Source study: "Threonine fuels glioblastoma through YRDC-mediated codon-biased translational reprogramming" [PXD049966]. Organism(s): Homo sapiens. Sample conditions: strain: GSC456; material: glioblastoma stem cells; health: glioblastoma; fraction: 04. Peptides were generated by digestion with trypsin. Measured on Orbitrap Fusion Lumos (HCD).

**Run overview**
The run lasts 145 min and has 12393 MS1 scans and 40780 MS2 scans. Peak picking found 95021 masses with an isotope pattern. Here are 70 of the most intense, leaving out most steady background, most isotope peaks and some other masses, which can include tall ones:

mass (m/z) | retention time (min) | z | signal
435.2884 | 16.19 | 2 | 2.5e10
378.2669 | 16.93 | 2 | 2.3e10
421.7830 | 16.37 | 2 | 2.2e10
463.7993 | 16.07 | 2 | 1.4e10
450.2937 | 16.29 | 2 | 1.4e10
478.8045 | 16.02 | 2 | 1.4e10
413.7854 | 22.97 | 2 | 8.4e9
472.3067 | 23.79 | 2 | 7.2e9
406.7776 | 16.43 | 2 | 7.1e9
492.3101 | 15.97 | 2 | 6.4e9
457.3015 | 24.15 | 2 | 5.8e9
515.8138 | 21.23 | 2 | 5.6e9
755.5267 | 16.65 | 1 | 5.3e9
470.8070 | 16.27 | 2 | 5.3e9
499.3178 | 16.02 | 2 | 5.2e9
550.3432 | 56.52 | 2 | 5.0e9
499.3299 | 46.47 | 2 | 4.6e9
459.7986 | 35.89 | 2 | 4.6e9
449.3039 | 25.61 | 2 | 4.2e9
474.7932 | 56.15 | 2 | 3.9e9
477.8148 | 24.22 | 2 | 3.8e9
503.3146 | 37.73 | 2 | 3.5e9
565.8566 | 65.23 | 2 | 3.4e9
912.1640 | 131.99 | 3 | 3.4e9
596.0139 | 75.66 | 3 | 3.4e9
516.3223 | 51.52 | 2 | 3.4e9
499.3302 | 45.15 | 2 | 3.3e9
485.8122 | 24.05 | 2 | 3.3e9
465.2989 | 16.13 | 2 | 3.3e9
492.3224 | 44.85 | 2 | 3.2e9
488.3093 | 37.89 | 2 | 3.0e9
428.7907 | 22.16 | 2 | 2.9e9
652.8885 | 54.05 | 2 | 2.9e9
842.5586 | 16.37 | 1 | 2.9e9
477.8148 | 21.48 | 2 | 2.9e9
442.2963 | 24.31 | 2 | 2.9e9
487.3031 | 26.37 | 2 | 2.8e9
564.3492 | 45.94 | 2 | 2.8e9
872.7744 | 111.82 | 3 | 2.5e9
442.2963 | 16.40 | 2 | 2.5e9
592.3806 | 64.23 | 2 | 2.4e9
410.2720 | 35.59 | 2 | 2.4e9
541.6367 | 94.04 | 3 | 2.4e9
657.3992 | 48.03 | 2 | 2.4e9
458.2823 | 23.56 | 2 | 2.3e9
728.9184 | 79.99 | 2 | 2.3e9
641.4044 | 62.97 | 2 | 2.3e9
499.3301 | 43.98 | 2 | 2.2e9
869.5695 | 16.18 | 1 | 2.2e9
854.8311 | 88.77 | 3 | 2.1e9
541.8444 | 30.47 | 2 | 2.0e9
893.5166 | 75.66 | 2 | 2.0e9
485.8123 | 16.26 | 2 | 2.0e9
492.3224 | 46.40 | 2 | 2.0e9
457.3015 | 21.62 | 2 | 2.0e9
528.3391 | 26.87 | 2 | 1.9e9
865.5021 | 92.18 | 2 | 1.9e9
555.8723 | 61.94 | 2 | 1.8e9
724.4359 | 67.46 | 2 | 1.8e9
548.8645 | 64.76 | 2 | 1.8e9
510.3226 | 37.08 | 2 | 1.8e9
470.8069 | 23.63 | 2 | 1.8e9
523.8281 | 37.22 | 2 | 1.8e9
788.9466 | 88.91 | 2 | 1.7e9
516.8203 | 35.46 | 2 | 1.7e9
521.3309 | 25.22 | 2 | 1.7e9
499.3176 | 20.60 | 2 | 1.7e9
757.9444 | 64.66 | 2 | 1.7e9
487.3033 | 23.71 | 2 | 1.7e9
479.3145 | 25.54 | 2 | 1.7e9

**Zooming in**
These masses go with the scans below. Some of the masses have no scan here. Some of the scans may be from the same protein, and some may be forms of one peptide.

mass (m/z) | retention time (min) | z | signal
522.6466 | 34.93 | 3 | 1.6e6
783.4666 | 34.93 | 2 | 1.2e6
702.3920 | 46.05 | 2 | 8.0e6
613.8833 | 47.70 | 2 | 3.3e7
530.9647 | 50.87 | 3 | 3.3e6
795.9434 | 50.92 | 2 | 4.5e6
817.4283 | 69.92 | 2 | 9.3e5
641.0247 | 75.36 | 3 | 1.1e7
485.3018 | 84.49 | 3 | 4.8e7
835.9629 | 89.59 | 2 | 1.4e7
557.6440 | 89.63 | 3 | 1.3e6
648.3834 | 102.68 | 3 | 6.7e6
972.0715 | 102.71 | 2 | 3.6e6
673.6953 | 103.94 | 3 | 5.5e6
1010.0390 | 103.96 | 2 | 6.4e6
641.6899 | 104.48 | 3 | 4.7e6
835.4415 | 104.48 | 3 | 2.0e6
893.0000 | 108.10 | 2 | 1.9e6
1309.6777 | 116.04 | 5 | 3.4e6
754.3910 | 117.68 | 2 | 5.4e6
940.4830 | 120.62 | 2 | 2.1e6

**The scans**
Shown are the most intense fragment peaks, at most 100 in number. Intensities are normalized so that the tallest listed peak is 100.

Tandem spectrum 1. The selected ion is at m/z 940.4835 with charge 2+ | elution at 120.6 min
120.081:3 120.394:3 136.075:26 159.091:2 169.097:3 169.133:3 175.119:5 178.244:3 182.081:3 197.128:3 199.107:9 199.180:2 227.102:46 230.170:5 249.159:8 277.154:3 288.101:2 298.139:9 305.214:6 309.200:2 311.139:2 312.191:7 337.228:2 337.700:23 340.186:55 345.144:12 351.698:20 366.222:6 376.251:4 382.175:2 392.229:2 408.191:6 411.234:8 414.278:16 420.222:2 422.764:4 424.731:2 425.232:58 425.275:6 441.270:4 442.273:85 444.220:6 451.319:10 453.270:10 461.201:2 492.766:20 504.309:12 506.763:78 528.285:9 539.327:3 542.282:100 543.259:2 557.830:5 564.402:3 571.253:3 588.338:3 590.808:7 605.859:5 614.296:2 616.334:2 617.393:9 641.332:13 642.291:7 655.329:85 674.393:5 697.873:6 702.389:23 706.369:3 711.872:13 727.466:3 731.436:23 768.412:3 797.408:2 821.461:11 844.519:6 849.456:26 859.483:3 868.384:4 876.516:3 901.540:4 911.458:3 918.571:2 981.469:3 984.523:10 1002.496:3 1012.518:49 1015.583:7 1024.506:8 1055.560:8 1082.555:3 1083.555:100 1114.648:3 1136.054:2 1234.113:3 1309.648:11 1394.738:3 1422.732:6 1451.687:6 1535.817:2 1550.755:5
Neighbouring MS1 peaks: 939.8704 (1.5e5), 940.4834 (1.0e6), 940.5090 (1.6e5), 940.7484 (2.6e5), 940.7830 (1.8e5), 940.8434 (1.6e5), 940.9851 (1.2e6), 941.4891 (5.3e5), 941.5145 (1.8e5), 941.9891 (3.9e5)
Best match: (tmtpro)-HPYFYAPELLYY
Probability: 99%
Alternatives: none
Source protein: Albumin (ALB, P02769, Bos taurus), a common contaminant
Annotation: 182.081 -> y1 +Y, 345.144 -> y2 +Y, 797.408 -> y6, 442.273 -> b1 +(tmtpro)-H, 539.327 -> b2 +P, 702.389 -> b3 +Y, 849.456 -> b4 +F, 1012.518 -> b5 +Y, 1083.555 -> b6 +A, 542.282 -> b6^2, 590.808 -> b7^2 +P, 1309.648 -> b8 +E, 655.329 -> b8^2, 1422.732 -> b9 +L, 711.872 -> b9^2, 1535.817 -> b10 +L, 768.412 -> b10^2, 414.278 -> a1, 674.393 -> a3, 821.461 -> a4, 984.523 -> a5, 1055.560 -> a6, 1394.738 -> a9, 169.097 -> internal AP, 199.107 -> internal PE-CO, 227.102 -> internal PE, 249.159 -> internal LY-CO, 277.154 -> internal LY, 298.139 -> internal APE, 311.139 -> internal YF, 340.186 -> internal PEL, 382.175 -> internal FYA, 408.191 -> internal PYF, 453.270 -> internal PELL, 461.201 -> internal YAPE, 571.253 -> internal PYFY, 616.334 -> internal PELLY, 642.291 -> internal PYFYA, 120.081 -> imm. F, 136.075 -> imm. Y, 305.214 -> intact tag

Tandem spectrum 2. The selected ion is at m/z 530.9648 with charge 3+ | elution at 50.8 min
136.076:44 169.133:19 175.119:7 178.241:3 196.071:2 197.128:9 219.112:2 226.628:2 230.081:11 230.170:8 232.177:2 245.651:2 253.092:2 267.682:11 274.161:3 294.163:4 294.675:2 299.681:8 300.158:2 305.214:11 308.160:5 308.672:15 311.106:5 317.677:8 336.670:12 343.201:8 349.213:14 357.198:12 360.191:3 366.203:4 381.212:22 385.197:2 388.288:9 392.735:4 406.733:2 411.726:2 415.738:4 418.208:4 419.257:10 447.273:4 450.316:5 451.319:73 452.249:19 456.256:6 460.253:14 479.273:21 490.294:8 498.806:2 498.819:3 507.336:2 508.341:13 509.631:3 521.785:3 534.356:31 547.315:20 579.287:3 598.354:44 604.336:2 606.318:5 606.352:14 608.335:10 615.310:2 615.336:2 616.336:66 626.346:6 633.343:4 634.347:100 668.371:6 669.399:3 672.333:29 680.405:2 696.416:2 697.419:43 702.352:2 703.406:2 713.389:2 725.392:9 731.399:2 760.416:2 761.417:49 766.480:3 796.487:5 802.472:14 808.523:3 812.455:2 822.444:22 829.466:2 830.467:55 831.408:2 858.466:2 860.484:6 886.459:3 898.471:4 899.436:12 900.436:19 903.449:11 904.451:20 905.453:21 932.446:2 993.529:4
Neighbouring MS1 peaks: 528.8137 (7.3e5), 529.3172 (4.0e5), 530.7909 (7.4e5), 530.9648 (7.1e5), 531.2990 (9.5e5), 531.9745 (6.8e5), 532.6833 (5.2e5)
Best match: (tmtpro)-NAGSPVYM(ox)K(tmtpro)
Probability: 99%
Alternatives: none
Source protein: Protein arginine methyltransferase NDUFAF7, mitochondrial (NDUFAF7, Q7L592)
Annotation: 451.319 -> y1 +K(tmtpro), 598.354 -> y2 +M(ox), 299.681 -> y2^2, 761.417 -> y3 +Y, 381.212 -> y3^2, 860.484 -> y4 +V, 479.273 -> y5^2 +P, 419.257 -> b1 +(tmtpro)-N, 490.294 -> b2 +A, 547.315 -> b3 +G, 634.347 -> b4 +S, 731.399 -> b5 +P, 830.467 -> b6 +V, 993.529 -> b7 +Y, 534.356 -> y2-CH4SO, 267.682 -> y2-CH4SO^2, 697.419 -> y3-CH4SO, 349.213 -> y3-CH4SO^2, 796.487 -> y4-CH4SO, 447.273 -> y5-CH4SO^2, 616.336 -> b4-H2O, 713.389 -> b5-H2O, 812.455 -> b6-H2O, 606.352 -> a4, 703.406 -> a5, 802.472 -> a6, 509.631 -> p-CH4SO^3, 169.133 -> internal PV-CO, 197.128 -> internal PV, 311.106 -> internal YM(ox), 360.191 -> internal PVY, 136.076 -> imm. Y, 305.214 -> intact tag

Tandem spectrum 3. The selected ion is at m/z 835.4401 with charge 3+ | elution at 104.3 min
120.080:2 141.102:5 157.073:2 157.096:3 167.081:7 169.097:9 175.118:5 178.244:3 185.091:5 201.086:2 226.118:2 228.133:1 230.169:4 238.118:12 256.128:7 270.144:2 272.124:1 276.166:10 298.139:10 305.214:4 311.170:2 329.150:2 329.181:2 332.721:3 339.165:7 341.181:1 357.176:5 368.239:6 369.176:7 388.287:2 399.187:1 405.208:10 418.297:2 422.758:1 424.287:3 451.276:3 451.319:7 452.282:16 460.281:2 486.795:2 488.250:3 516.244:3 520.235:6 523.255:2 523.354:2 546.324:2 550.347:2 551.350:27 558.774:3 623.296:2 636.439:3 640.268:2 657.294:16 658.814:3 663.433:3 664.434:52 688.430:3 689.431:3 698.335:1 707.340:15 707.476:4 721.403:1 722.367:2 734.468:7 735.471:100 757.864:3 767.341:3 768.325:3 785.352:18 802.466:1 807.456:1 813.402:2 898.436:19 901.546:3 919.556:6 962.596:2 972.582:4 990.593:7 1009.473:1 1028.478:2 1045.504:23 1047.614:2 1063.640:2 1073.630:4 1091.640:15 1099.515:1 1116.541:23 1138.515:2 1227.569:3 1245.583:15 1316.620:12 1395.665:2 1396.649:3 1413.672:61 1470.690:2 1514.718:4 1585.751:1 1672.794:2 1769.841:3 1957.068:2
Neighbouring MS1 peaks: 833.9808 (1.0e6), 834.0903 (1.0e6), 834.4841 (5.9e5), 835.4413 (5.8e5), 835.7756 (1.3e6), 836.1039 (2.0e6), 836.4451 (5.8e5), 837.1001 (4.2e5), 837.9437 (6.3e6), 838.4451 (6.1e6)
Best match: (tmtpro)-FVLAPSATPAEAFIQHDETR
Probability: 99%
Alternatives: none
Source protein: Protein arginine methyltransferase NDUFAF7, mitochondrial (NDUFAF7, Q7L592)
Annotation: 175.118 -> y1 +R, 276.166 -> y2 +T, 405.208 -> y3 +E, 520.235 -> y4 +D, 657.294 -> y5 +H, 329.150 -> y5^2, 785.352 -> y6 +Q, 898.436 -> y7 +I, 1045.504 -> y8 +F, 523.255 -> y8^2, 1116.541 -> y9 +A, 558.774 -> y9^2, 1245.583 -> y10 +E, 623.296 -> y10^2, 1316.620 -> y11 +A, 658.814 -> y11^2, 1413.672 -> y12 +P, 707.340 -> y12^2, 1514.718 -> y13 +T, 757.864 -> y13^2, 1585.751 -> y14 +A, 1672.794 -> y15 +S, 1769.841 -> y16 +P, 452.282 -> b1 +(tmtpro)-F, 551.350 -> b2 +V, 664.434 -> b3 +L, 735.471 -> b4 +A, 919.556 -> b6 +PS, 990.593 -> b7 +A, 1091.640 -> b8 +T, 640.268 -> y5-NH3, 767.341 -> y6-H2O, 768.325 -> y6-NH3, 1028.478 -> y8-NH3, 1099.515 -> y9-NH3, 1227.569 -> y10-H2O, 1395.665 -> y12-H2O, 1396.649 -> y12-NH3, 698.335 -> y12-H2O^2, 901.546 -> b6-H2O, 972.582 -> b7-H2O, 1073.630 -> b8-H2O, 424.287 -> a1, 523.354 -> a2, 636.439 -> a3, 707.476 -> a4, 962.596 -> a7, 1063.640 -> a8, 141.102 -> internal AP-CO, 157.096 -> internal PS-CO, 167.081 -> internal PS-H2O, 169.097 -> internal AP, 185.091 -> internal PS, 201.086 -> internal AE, 238.118 -> internal APS-H2O, 256.128 -> internal APS, 270.144 -> internal ATP, 272.124 -> internal AEA, 298.139 -> internal PAE, 341.181 -> internal ATPA, 357.176 -> internal PSAT, 369.176 -> internal PAEA, 399.187 -> internal TPAE, 516.244 -> internal PAEAF, 120.080 -> imm. F, 305.214 -> intact tag

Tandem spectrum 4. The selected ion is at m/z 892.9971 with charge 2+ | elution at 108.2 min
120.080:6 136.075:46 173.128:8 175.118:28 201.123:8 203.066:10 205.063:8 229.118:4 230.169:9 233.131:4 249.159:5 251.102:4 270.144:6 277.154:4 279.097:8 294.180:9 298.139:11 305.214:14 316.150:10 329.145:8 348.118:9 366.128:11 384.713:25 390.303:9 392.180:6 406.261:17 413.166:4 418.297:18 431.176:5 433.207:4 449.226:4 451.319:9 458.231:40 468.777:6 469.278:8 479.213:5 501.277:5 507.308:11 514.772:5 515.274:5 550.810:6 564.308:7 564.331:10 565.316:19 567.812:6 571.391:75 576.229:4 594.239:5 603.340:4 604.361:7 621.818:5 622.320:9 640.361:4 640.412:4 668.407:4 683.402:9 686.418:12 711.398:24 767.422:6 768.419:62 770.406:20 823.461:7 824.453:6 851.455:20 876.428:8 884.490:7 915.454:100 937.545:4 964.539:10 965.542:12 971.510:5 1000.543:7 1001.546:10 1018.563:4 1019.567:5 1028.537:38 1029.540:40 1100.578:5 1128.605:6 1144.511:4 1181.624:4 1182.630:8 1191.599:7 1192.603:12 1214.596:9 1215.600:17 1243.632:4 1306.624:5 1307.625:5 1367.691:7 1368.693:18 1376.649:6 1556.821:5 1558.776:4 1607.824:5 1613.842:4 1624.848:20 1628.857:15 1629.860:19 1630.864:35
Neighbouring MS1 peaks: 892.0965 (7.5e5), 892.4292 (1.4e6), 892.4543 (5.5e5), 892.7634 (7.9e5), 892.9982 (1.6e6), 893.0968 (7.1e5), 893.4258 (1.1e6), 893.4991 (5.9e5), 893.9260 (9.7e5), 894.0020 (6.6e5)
Best match: (tmtpro)-LGEYGFQN(deam)ALIVR
Probability: 98%
Alternatives: none
Source protein: Albumin (ALB, P02769, Bos taurus), a common contaminant
Annotation: 175.118 -> y1 +R, 571.391 -> y5, 686.418 -> y6 +N(deam), 1018.563 -> y9 +GFQ, 1181.624 -> y10 +Y, 1367.691 -> y12 +GE, 418.297 -> b1 +(tmtpro)-L, 604.361 -> b3 +GE, 767.422 -> b4 +Y, 971.510 -> b6 +GF, 1214.596 -> b8 +QN(deam), 1001.546 -> y9-NH3, 501.277 -> y9-NH3^2, 390.303 -> a1, 120.080 -> imm. F, 136.075 -> imm. Y, 305.214 -> intact tag, 1019.567 -> y9+i

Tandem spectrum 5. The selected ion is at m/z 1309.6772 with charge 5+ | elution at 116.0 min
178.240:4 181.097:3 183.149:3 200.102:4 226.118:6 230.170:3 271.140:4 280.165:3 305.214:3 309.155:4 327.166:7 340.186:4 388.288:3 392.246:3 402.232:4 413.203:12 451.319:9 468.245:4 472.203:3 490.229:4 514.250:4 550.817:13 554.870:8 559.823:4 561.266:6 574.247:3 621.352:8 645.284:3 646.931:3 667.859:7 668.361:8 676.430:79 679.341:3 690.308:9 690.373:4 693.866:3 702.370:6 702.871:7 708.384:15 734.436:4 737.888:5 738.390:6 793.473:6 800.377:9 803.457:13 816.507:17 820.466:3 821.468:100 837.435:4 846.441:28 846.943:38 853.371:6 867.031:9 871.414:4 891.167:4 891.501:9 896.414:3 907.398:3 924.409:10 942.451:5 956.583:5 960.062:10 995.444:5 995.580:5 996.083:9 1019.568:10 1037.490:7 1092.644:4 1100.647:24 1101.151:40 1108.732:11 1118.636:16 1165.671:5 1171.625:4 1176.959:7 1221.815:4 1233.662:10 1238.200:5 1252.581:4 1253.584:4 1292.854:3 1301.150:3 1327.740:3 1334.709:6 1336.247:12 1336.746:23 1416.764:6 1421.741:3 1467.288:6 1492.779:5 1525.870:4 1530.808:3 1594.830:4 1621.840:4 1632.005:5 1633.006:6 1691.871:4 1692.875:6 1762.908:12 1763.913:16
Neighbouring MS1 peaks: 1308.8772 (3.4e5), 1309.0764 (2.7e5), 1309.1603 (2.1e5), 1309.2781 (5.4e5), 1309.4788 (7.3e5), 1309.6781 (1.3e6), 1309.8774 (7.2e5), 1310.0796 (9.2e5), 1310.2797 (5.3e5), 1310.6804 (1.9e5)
Best match: unknown

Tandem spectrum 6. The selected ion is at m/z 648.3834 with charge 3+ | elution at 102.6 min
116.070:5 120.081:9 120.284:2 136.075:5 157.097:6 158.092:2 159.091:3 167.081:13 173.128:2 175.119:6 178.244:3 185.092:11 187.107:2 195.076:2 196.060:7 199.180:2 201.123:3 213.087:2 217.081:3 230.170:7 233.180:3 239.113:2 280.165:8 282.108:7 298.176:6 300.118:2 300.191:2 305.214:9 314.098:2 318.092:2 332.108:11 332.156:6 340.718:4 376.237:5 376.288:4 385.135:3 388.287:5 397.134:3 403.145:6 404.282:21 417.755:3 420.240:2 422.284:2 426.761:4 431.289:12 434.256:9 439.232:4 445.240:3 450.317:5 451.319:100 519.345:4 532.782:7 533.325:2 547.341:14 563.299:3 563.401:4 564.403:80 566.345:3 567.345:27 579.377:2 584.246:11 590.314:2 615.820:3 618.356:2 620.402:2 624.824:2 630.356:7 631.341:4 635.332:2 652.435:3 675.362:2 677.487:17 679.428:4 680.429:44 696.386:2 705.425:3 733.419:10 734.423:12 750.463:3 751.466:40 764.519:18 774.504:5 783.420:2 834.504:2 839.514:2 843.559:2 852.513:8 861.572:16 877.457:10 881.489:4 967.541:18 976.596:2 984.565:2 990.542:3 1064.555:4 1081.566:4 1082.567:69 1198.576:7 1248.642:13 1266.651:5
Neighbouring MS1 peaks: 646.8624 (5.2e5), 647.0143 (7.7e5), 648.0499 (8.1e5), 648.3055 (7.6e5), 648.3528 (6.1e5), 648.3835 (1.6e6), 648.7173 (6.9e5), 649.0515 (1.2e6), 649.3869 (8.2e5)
Best match: (tmtpro)-VYLATDDPSLLK(tmtpro)
Probability: 99%
Alternatives: none
Source protein: Alpha-(1,6)-fucosyltransferase (FUT8, Q9BYC5)
Annotation: 451.319 -> y1 +K(tmtpro), 564.403 -> y2 +L, 677.487 -> y3 +L, 764.519 -> y4 +S, 861.572 -> y5 +P, 431.289 -> y5^2, 976.596 -> y6 +D, 404.282 -> b1 +(tmtpro)-V, 567.345 -> b2 +Y, 680.429 -> b3 +L, 751.466 -> b4 +A, 852.513 -> b5 +T, 967.541 -> b6 +D, 1082.567 -> b7 +D, 1266.651 -> b9 +PS, 843.559 -> y5-H2O, 422.284 -> y5-H2O^2, 834.504 -> b5-H2O, 1064.555 -> b7-H2O, 1248.642 -> b9-H2O, 376.288 -> a1, 652.435 -> a3, 157.097 -> internal PS-CO, 167.081 -> internal PS-H2O, 173.128 -> internal SL-CO, 185.092 -> internal PS, 201.123 -> internal SL, 213.087 -> internal DP, 217.081 -> internal TD, 280.165 -> internal PSL-H2O, 282.108 -> internal DPS-H2O, 298.176 -> internal PSL, 300.118 -> internal DPS, 314.098 -> internal TDD-H2O, 332.108 -> internal TDD, 403.145 -> internal ATDD, 136.075 -> imm. Y, 305.214 -> intact tag

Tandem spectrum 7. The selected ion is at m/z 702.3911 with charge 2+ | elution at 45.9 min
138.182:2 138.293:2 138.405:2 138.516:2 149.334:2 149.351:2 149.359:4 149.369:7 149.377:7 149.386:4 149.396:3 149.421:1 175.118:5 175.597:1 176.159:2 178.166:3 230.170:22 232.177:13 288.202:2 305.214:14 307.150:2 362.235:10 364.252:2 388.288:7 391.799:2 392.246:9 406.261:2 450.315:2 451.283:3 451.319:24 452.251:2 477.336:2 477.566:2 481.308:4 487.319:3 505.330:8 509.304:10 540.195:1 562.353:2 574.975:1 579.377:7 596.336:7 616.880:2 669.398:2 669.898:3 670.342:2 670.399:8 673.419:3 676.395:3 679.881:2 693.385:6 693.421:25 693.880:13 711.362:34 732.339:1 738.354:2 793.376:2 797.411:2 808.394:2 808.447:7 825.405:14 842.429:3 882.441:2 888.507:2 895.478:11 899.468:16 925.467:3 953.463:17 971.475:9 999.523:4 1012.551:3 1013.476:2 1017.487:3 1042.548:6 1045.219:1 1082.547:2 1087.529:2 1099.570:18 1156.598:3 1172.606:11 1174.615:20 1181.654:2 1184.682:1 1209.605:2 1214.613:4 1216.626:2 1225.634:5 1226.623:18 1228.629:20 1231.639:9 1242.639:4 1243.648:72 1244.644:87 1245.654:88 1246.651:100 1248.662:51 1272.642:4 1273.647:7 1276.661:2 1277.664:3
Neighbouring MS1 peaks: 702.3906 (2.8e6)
Best match: (tmtpro)-GFSDNQK(tmtpro)
Probability: 99%
Alternatives: none
Source protein: PEST proteolytic signal-containing nuclear protein (PCNP, Q8WW12)
Annotation: 451.319 -> y1 +K(tmtpro), 579.377 -> y2 +Q, 693.421 -> y3 +N, 808.447 -> y4 +D, 895.478 -> y5 +S, 1042.548 -> y6 +F, 362.235 -> b1 +(tmtpro)-G, 509.304 -> b2 +F, 596.336 -> b3 +S, 711.362 -> b4 +D, 825.405 -> b5 +N, 953.463 -> b6 +Q, 562.353 -> y2-NH3, 676.395 -> y3-NH3, 481.308 -> a2, 797.411 -> a5, 925.467 -> a6, 693.385 -> p-H2O^2, 693.880 -> p-NH3^2, 305.214 -> intact tag

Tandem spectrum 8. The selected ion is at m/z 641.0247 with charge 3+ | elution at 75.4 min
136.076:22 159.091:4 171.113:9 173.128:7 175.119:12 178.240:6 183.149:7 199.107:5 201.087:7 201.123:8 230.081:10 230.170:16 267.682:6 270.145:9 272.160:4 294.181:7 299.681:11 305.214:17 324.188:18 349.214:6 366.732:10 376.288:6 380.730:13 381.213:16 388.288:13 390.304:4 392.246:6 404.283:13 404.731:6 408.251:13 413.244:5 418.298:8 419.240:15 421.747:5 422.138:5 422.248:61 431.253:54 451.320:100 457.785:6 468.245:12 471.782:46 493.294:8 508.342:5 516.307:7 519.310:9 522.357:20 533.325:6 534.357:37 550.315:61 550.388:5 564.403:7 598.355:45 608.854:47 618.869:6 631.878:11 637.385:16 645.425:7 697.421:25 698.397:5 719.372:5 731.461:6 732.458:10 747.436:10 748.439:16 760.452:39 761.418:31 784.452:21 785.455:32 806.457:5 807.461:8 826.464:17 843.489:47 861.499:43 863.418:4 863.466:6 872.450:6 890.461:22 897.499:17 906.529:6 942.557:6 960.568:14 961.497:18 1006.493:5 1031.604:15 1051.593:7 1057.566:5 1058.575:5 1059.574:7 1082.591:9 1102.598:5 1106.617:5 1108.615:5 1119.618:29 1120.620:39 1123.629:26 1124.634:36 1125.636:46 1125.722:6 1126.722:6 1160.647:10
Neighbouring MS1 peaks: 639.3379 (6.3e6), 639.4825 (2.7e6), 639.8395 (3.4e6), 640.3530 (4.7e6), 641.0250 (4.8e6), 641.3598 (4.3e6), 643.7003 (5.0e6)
Best match: (tmtpro)-STGPITVAEYM(ox)K(tmtpro)
Probability: 99%
Alternatives: none
Source protein: Protein arginine methyltransferase NDUFAF7, mitochondrial (NDUFAF7, Q7L592)
Annotation: 451.320 -> y1 +K(tmtpro), 598.355 -> y2 +M(ox), 299.681 -> y2^2, 761.418 -> y3 +Y, 381.213 -> y3^2, 890.461 -> y4 +E, 961.497 -> y5 +A, 392.246 -> b1 +(tmtpro)-S, 493.294 -> b2 +T, 550.315 -> b3 +G, 760.452 -> b5 +PI, 861.499 -> b6 +T, 960.568 -> b7 +V, 1031.604 -> b8 +A, 1160.647 -> b9 +E, 534.357 -> y2-CH4SO, 267.682 -> y2-CH4SO^2, 697.421 -> y3-CH4SO, 349.214 -> y3-CH4SO^2, 826.464 -> y4-CH4SO, 872.450 -> y4-H2O, 897.499 -> y5-CH4SO, 843.489 -> b6-H2O, 942.557 -> b7-H2O, 732.458 -> a5, 272.160 -> internal TVA, 136.076 -> imm. Y, 305.214 -> intact tag

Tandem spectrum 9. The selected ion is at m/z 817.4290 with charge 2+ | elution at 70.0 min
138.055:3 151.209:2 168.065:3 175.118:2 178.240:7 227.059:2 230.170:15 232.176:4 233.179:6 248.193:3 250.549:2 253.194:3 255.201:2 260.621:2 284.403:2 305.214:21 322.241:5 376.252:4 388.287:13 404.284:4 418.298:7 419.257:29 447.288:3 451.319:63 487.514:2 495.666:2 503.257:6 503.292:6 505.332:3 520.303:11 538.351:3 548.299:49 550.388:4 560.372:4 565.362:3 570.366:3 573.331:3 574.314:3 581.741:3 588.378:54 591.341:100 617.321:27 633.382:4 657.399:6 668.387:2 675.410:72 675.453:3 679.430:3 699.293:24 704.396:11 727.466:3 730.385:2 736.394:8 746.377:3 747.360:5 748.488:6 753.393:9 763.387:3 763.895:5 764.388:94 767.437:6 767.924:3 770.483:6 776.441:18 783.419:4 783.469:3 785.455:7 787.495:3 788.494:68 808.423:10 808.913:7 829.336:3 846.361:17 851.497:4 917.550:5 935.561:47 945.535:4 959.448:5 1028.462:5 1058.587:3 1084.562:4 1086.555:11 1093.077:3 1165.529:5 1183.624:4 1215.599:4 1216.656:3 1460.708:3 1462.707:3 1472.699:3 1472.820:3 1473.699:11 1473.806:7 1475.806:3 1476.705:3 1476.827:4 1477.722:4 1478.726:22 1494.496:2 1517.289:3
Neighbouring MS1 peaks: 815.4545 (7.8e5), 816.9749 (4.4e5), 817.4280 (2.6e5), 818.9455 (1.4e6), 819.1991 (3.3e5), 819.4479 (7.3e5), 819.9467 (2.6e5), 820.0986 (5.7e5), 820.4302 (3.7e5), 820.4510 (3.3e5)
Best match: (tmtpro)-NEC(triox)FLSHK(tmtpro)
Probability: 90%
Alternatives: none
Source protein: Albumin (ALB, P02769, Bos taurus), a common contaminant
Annotation: 451.319 -> y1 +K(tmtpro), 588.378 -> y2 +H, 675.410 -> y3 +S, 788.494 -> y4 +L, 935.561 -> y5 +F, 1086.555 -> y6 +C(triox), 1215.599 -> y7 +E, 419.257 -> b1 +(tmtpro)-N, 548.299 -> b2 +E, 699.293 -> b3 +C(triox), 846.361 -> b4 +F, 959.448 -> b5 +L, 570.366 -> y2-H2O, 657.399 -> y3-H2O, 770.483 -> y4-H2O, 917.550 -> y5-H2O, 829.336 -> b4-NH3, 1028.462 -> b6-H2O, 1165.529 -> b7-H2O, 520.303 -> a2, 808.423 -> p-H2O^2, 808.913 -> p-NH3^2, 305.214 -> intact tag

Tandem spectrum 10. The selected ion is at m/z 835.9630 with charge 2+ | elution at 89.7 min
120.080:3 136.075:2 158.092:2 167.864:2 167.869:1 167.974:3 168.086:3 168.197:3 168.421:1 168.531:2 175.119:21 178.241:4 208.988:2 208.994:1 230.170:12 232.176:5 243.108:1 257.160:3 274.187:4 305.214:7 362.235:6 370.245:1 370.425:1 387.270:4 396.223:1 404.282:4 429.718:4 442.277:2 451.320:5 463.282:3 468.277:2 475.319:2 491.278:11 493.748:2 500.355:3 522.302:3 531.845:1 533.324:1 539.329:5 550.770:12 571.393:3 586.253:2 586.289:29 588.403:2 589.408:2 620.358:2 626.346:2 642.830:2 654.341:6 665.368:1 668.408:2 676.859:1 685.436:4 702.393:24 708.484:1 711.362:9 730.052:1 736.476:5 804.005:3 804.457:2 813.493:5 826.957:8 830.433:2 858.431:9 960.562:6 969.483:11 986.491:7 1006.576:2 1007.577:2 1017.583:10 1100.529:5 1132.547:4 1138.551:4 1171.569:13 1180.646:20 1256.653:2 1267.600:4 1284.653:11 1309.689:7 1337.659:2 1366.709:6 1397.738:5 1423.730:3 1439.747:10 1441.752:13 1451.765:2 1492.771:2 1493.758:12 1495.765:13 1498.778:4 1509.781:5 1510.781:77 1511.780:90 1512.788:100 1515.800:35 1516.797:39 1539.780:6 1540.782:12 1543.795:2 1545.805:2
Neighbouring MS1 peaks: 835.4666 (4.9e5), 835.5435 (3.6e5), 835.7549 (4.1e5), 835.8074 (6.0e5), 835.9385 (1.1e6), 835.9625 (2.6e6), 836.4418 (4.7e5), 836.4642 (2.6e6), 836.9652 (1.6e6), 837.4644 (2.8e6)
Against scan 4, the neutral mass is about 114.07 Da lighter. Recurring here: scan 4's y1 and y5. Moved by the same mass: that scan's b8 to 1100.529 (b7 here).
Best match: (tmtpro)-GEYGFQNALIVR
Probability: 99%
Alternatives: none
Source protein: Albumin (ALB, P02769, Bos taurus), a common contaminant
Annotation: 175.119 -> y1 +R, 274.187 -> y2 +V, 387.270 -> y3 +I, 500.355 -> y4 +L, 571.393 -> y5 +A, 685.436 -> y6 +N, 813.493 -> y7 +Q, 960.562 -> y8 +F, 1017.583 -> y9 +G, 1180.646 -> y10 +Y, 1309.689 -> y11 +E, 362.235 -> b1 +(tmtpro)-G, 491.278 -> b2 +E, 654.341 -> b3 +Y, 711.362 -> b4 +G, 858.431 -> b5 +F, 986.491 -> b6 +Q, 1100.529 -> b7 +N, 1171.569 -> b8 +A, 1284.653 -> b9 +L, 1397.738 -> b10 +I, 158.092 -> y1-NH3, 257.160 -> y2-NH3, 370.245 -> y3-NH3, 668.408 -> y6-NH3, 463.282 -> a2, 626.346 -> a3, 830.433 -> a5, 1256.653 -> a9, 826.957 -> p-H2O^2, 120.080 -> imm. F, 136.075 -> imm. Y, 305.214 -> intact tag

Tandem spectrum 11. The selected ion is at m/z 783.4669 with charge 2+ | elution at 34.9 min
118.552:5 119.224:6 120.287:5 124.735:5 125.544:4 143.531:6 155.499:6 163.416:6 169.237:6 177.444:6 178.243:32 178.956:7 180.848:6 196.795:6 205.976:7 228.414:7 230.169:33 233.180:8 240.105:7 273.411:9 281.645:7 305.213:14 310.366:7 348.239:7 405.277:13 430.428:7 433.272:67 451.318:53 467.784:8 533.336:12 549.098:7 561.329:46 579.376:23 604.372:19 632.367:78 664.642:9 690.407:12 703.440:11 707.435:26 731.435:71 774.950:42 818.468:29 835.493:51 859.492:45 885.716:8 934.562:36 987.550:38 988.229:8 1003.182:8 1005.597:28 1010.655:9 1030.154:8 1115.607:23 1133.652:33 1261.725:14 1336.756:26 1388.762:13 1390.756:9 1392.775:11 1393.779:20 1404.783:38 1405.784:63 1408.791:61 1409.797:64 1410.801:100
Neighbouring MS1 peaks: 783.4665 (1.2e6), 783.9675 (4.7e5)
Best match: (tmtpro)-QQAVQQQK(tmtpro)
Probability: 99%
Alternatives: none
Source protein: E1A-binding protein p400 (EP400, Q96L91)
Annotation: 451.318 -> y1 +K(tmtpro), 579.376 -> y2 +Q, 707.435 -> y3 +Q, 835.493 -> y4 +Q, 934.562 -> y5 +V, 467.784 -> y5^2, 1005.597 -> y6 +A, 1133.652 -> y7 +Q, 433.272 -> b1 +(tmtpro)-Q, 561.329 -> b2 +Q, 632.367 -> b3 +A, 731.435 -> b4 +V, 859.492 -> b5 +Q, 987.550 -> b6 +Q, 1115.607 -> b7 +Q, 690.407 -> y3-NH3, 818.468 -> y4-NH3, 405.277 -> a1, 533.336 -> a2, 604.372 -> a3, 703.440 -> a4, 774.950 -> p-NH3^2, 305.213 -> intact tag

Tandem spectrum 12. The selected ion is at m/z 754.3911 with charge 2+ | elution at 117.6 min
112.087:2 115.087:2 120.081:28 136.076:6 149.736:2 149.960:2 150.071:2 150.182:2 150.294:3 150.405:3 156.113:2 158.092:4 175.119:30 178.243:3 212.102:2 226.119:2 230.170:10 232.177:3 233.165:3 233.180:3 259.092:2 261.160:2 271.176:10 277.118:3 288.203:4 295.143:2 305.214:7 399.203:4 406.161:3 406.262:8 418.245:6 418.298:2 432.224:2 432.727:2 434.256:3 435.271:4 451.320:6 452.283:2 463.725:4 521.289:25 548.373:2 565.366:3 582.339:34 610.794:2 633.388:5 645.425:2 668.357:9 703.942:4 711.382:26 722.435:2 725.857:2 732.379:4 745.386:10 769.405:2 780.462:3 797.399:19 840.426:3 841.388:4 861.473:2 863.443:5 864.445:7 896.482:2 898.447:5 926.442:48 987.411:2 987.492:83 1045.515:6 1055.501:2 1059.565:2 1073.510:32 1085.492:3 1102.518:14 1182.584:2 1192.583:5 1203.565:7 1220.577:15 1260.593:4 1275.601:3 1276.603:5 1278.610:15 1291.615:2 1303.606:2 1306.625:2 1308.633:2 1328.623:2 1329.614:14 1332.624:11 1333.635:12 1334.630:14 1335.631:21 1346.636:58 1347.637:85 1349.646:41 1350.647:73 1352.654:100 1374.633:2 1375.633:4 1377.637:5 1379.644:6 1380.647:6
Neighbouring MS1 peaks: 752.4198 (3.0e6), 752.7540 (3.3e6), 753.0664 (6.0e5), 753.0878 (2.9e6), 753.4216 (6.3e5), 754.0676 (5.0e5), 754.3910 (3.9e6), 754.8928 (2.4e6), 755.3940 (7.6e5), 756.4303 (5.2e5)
Best match: (tmtpro)-TDFEEFFLR
Probability: 99%
Alternatives: none
Source protein: Ubiquinol-cytochrome c reductase complex assembly factor 1 (UQCC1, Q9NVA1)
Annotation: 175.119 -> y1 +R, 288.203 -> y2 +L, 435.271 -> y3 +F, 582.339 -> y4 +F, 711.382 -> y5 +E, 840.426 -> y6 +E, 987.492 -> y7 +F, 1102.518 -> y8 +D, 406.262 -> b1 +(tmtpro)-T, 521.289 -> b2 +D, 668.357 -> b3 +F, 797.399 -> b4 +E, 926.442 -> b5 +E, 1073.510 -> b6 +F, 1220.577 -> b7 +F, 158.092 -> y1-NH3, 271.176 -> y2-NH3, 418.245 -> y3-NH3, 1085.492 -> y8-NH3, 1055.501 -> b6-H2O, 769.405 -> a4, 898.447 -> a5, 1045.515 -> a6, 1192.583 -> a7, 745.386 -> p-H2O^2, 406.161 -> internal FEE, 112.087 -> imm. R-NH3, 120.081 -> imm. F, 305.214 -> intact tag

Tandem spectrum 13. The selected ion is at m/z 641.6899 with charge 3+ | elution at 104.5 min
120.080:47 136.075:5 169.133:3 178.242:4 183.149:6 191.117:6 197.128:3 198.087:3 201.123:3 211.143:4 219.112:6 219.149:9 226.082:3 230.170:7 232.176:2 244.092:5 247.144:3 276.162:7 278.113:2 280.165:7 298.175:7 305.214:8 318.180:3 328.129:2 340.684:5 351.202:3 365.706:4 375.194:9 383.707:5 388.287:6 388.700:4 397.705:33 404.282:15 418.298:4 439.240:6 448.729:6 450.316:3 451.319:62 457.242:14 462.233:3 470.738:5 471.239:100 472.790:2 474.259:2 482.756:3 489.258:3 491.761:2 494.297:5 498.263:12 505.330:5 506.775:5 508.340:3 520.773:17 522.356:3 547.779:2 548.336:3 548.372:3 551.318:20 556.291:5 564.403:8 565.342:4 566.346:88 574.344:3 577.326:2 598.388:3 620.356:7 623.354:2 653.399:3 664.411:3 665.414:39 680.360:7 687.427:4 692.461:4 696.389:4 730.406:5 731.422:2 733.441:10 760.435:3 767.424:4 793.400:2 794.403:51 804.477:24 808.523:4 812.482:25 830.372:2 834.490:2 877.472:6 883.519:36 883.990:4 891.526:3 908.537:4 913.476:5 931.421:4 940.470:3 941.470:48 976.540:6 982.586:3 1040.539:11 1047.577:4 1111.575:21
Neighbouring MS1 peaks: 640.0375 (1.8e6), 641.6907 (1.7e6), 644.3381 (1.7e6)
Best match: (tmtpro)-VM(ox)ENFVAFVDK(tmtpro)
Probability: 99%
Alternatives: none
Source protein: Albumin (ALB, P02769, Bos taurus), a common contaminant
Annotation: 451.319 -> y1 +K(tmtpro), 566.346 -> y2 +D, 665.414 -> y3 +V, 812.482 -> y4 +F, 883.519 -> y5 +A, 982.586 -> y6 +V, 404.282 -> b1 +(tmtpro)-V, 551.318 -> b2 +M(ox), 680.360 -> b3 +E, 794.403 -> b4 +N, 941.470 -> b5 +F, 1040.539 -> b6 +V, 1111.575 -> b7 +A, 548.336 -> y2-H2O, 730.406 -> b4-CH4SO, 877.472 -> b5-CH4SO, 976.540 -> b6-CH4SO, 1047.577 -> b7-CH4SO, 913.476 -> a5, 620.356 -> p-CH4SO^3, 191.117 -> internal AF-CO, 219.112 -> internal AF, 219.149 -> internal FV-CO, 226.082 -> internal EN-H2O, 244.092 -> internal EN, 247.144 -> internal FV, 318.180 -> internal FVA, 120.080 -> imm. F, 305.214 -> intact tag

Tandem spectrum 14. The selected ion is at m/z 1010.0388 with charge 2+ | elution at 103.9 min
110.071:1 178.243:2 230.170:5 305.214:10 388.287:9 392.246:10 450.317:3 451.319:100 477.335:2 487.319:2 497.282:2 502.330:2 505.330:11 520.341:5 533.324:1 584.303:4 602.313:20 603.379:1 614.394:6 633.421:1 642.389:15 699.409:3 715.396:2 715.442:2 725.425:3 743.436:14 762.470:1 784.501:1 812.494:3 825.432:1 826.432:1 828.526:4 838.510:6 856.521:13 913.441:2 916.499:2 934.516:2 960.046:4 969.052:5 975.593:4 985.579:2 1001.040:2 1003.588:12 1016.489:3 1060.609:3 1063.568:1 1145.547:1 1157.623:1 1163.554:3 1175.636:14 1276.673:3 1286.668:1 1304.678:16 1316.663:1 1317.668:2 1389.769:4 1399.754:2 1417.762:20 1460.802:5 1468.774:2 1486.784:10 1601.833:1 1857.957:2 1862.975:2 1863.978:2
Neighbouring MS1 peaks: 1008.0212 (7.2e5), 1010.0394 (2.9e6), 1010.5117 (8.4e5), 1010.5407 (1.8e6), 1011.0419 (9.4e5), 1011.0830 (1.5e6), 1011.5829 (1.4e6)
Best match: (tmtpro)-SLHTLFGDELC(triox)K(tmtpro)
Probability: 90%
Alternatives: none
Source protein: Albumin (ALB, P02769, Bos taurus), a common contaminant
Annotation: 451.319 -> y1 +K(tmtpro), 602.313 -> y2 +C(triox), 715.396 -> y3 +L, 1016.489 -> y6 +GDE, 1163.554 -> y7 +F, 392.246 -> b1 +(tmtpro)-S, 505.330 -> b2 +L, 642.389 -> b3 +H, 743.436 -> b4 +T, 856.521 -> b5 +L, 1003.588 -> b6 +F, 1060.609 -> b7 +G, 1175.636 -> b8 +D, 1304.678 -> b9 +E, 1417.762 -> b10 +L, 584.303 -> y2-H2O, 826.432 -> y4-H2O, 1145.547 -> y7-H2O, 487.319 -> b2-H2O, 725.425 -> b4-H2O, 838.510 -> b5-H2O, 985.579 -> b6-H2O, 1157.623 -> b8-H2O, 1286.668 -> b9-H2O, 1399.754 -> b10-H2O, 477.335 -> a2, 614.394 -> a3, 715.442 -> a4, 828.526 -> a5, 975.593 -> a6, 1389.769 -> a10, 1001.040 -> p-H2O^2, 110.071 -> imm. H, 305.214 -> intact tag

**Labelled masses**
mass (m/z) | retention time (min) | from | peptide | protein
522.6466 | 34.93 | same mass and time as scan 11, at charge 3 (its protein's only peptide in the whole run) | (tmtpro)-QQAVQQQK(tmtpro) | EP400 (rests on one peptide)
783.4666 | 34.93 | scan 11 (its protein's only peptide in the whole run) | (tmtpro)-QQAVQQQK(tmtpro) | EP400 (rests on one peptide)
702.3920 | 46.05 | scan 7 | (tmtpro)-GFSDNQK(tmtpro) | PCNP
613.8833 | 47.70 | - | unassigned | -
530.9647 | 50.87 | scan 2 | (tmtpro)-NAGSPVYM(ox)K(tmtpro) | NDUFAF7
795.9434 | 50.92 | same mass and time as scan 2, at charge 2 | (tmtpro)-NAGSPVYM(ox)K(tmtpro) | NDUFAF7
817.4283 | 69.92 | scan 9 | (tmtpro)-NEC(triox)FLSHK(tmtpro) | ALB of Bos taurus, a contaminant
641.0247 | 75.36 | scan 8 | (tmtpro)-STGPITVAEYM(ox)K(tmtpro) | NDUFAF7
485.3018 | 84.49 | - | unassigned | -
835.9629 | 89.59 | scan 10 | (tmtpro)-GEYGFQNALIVR | ALB of Bos taurus, a contaminant
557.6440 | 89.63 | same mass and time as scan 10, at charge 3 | (tmtpro)-GEYGFQNALIVR | ALB of Bos taurus, a contaminant
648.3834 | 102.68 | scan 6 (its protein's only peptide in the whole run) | (tmtpro)-VYLATDDPSLLK(tmtpro) | FUT8 (rests on one peptide)
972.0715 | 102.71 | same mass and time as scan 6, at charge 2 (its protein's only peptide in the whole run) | (tmtpro)-VYLATDDPSLLK(tmtpro) | FUT8 (rests on one peptide)
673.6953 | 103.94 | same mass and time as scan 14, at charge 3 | (tmtpro)-SLHTLFGDELC(triox)K(tmtpro) | ALB of Bos taurus, a contaminant
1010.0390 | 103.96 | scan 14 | (tmtpro)-SLHTLFGDELC(triox)K(tmtpro) | ALB of Bos taurus, a contaminant
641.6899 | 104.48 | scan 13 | (tmtpro)-VM(ox)ENFVAFVDK(tmtpro) | ALB of Bos taurus, a contaminant
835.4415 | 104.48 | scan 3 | (tmtpro)-FVLAPSATPAEAFIQHDETR | NDUFAF7
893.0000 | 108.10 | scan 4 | (tmtpro)-LGEYGFQN(deam)ALIVR | ALB of Bos taurus, a contaminant
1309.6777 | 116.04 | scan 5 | unassigned | -
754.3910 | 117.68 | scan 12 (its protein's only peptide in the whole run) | (tmtpro)-TDFEEFFLR | UQCC1 (rests on one peptide)
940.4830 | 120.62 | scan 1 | (tmtpro)-HPYFYAPELLYY | ALB of Bos taurus, a contaminant

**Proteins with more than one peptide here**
- Scans 1, 4, 9, 10, 13 and 14: 6 peptides of Albumin (ALB, P02769, Bos taurus), a common contaminant. These scans cover residues 89-100, 123-130, 169-180, 421-433 and 570-580 of its 607 residues.
- Scans 2, 3 and 8: 3 peptides of Protein arginine methyltransferase NDUFAF7, mitochondrial (NDUFAF7, Q7L592). These scans cover residues 53-64, 179-187 and 250-269 of its 441 residues.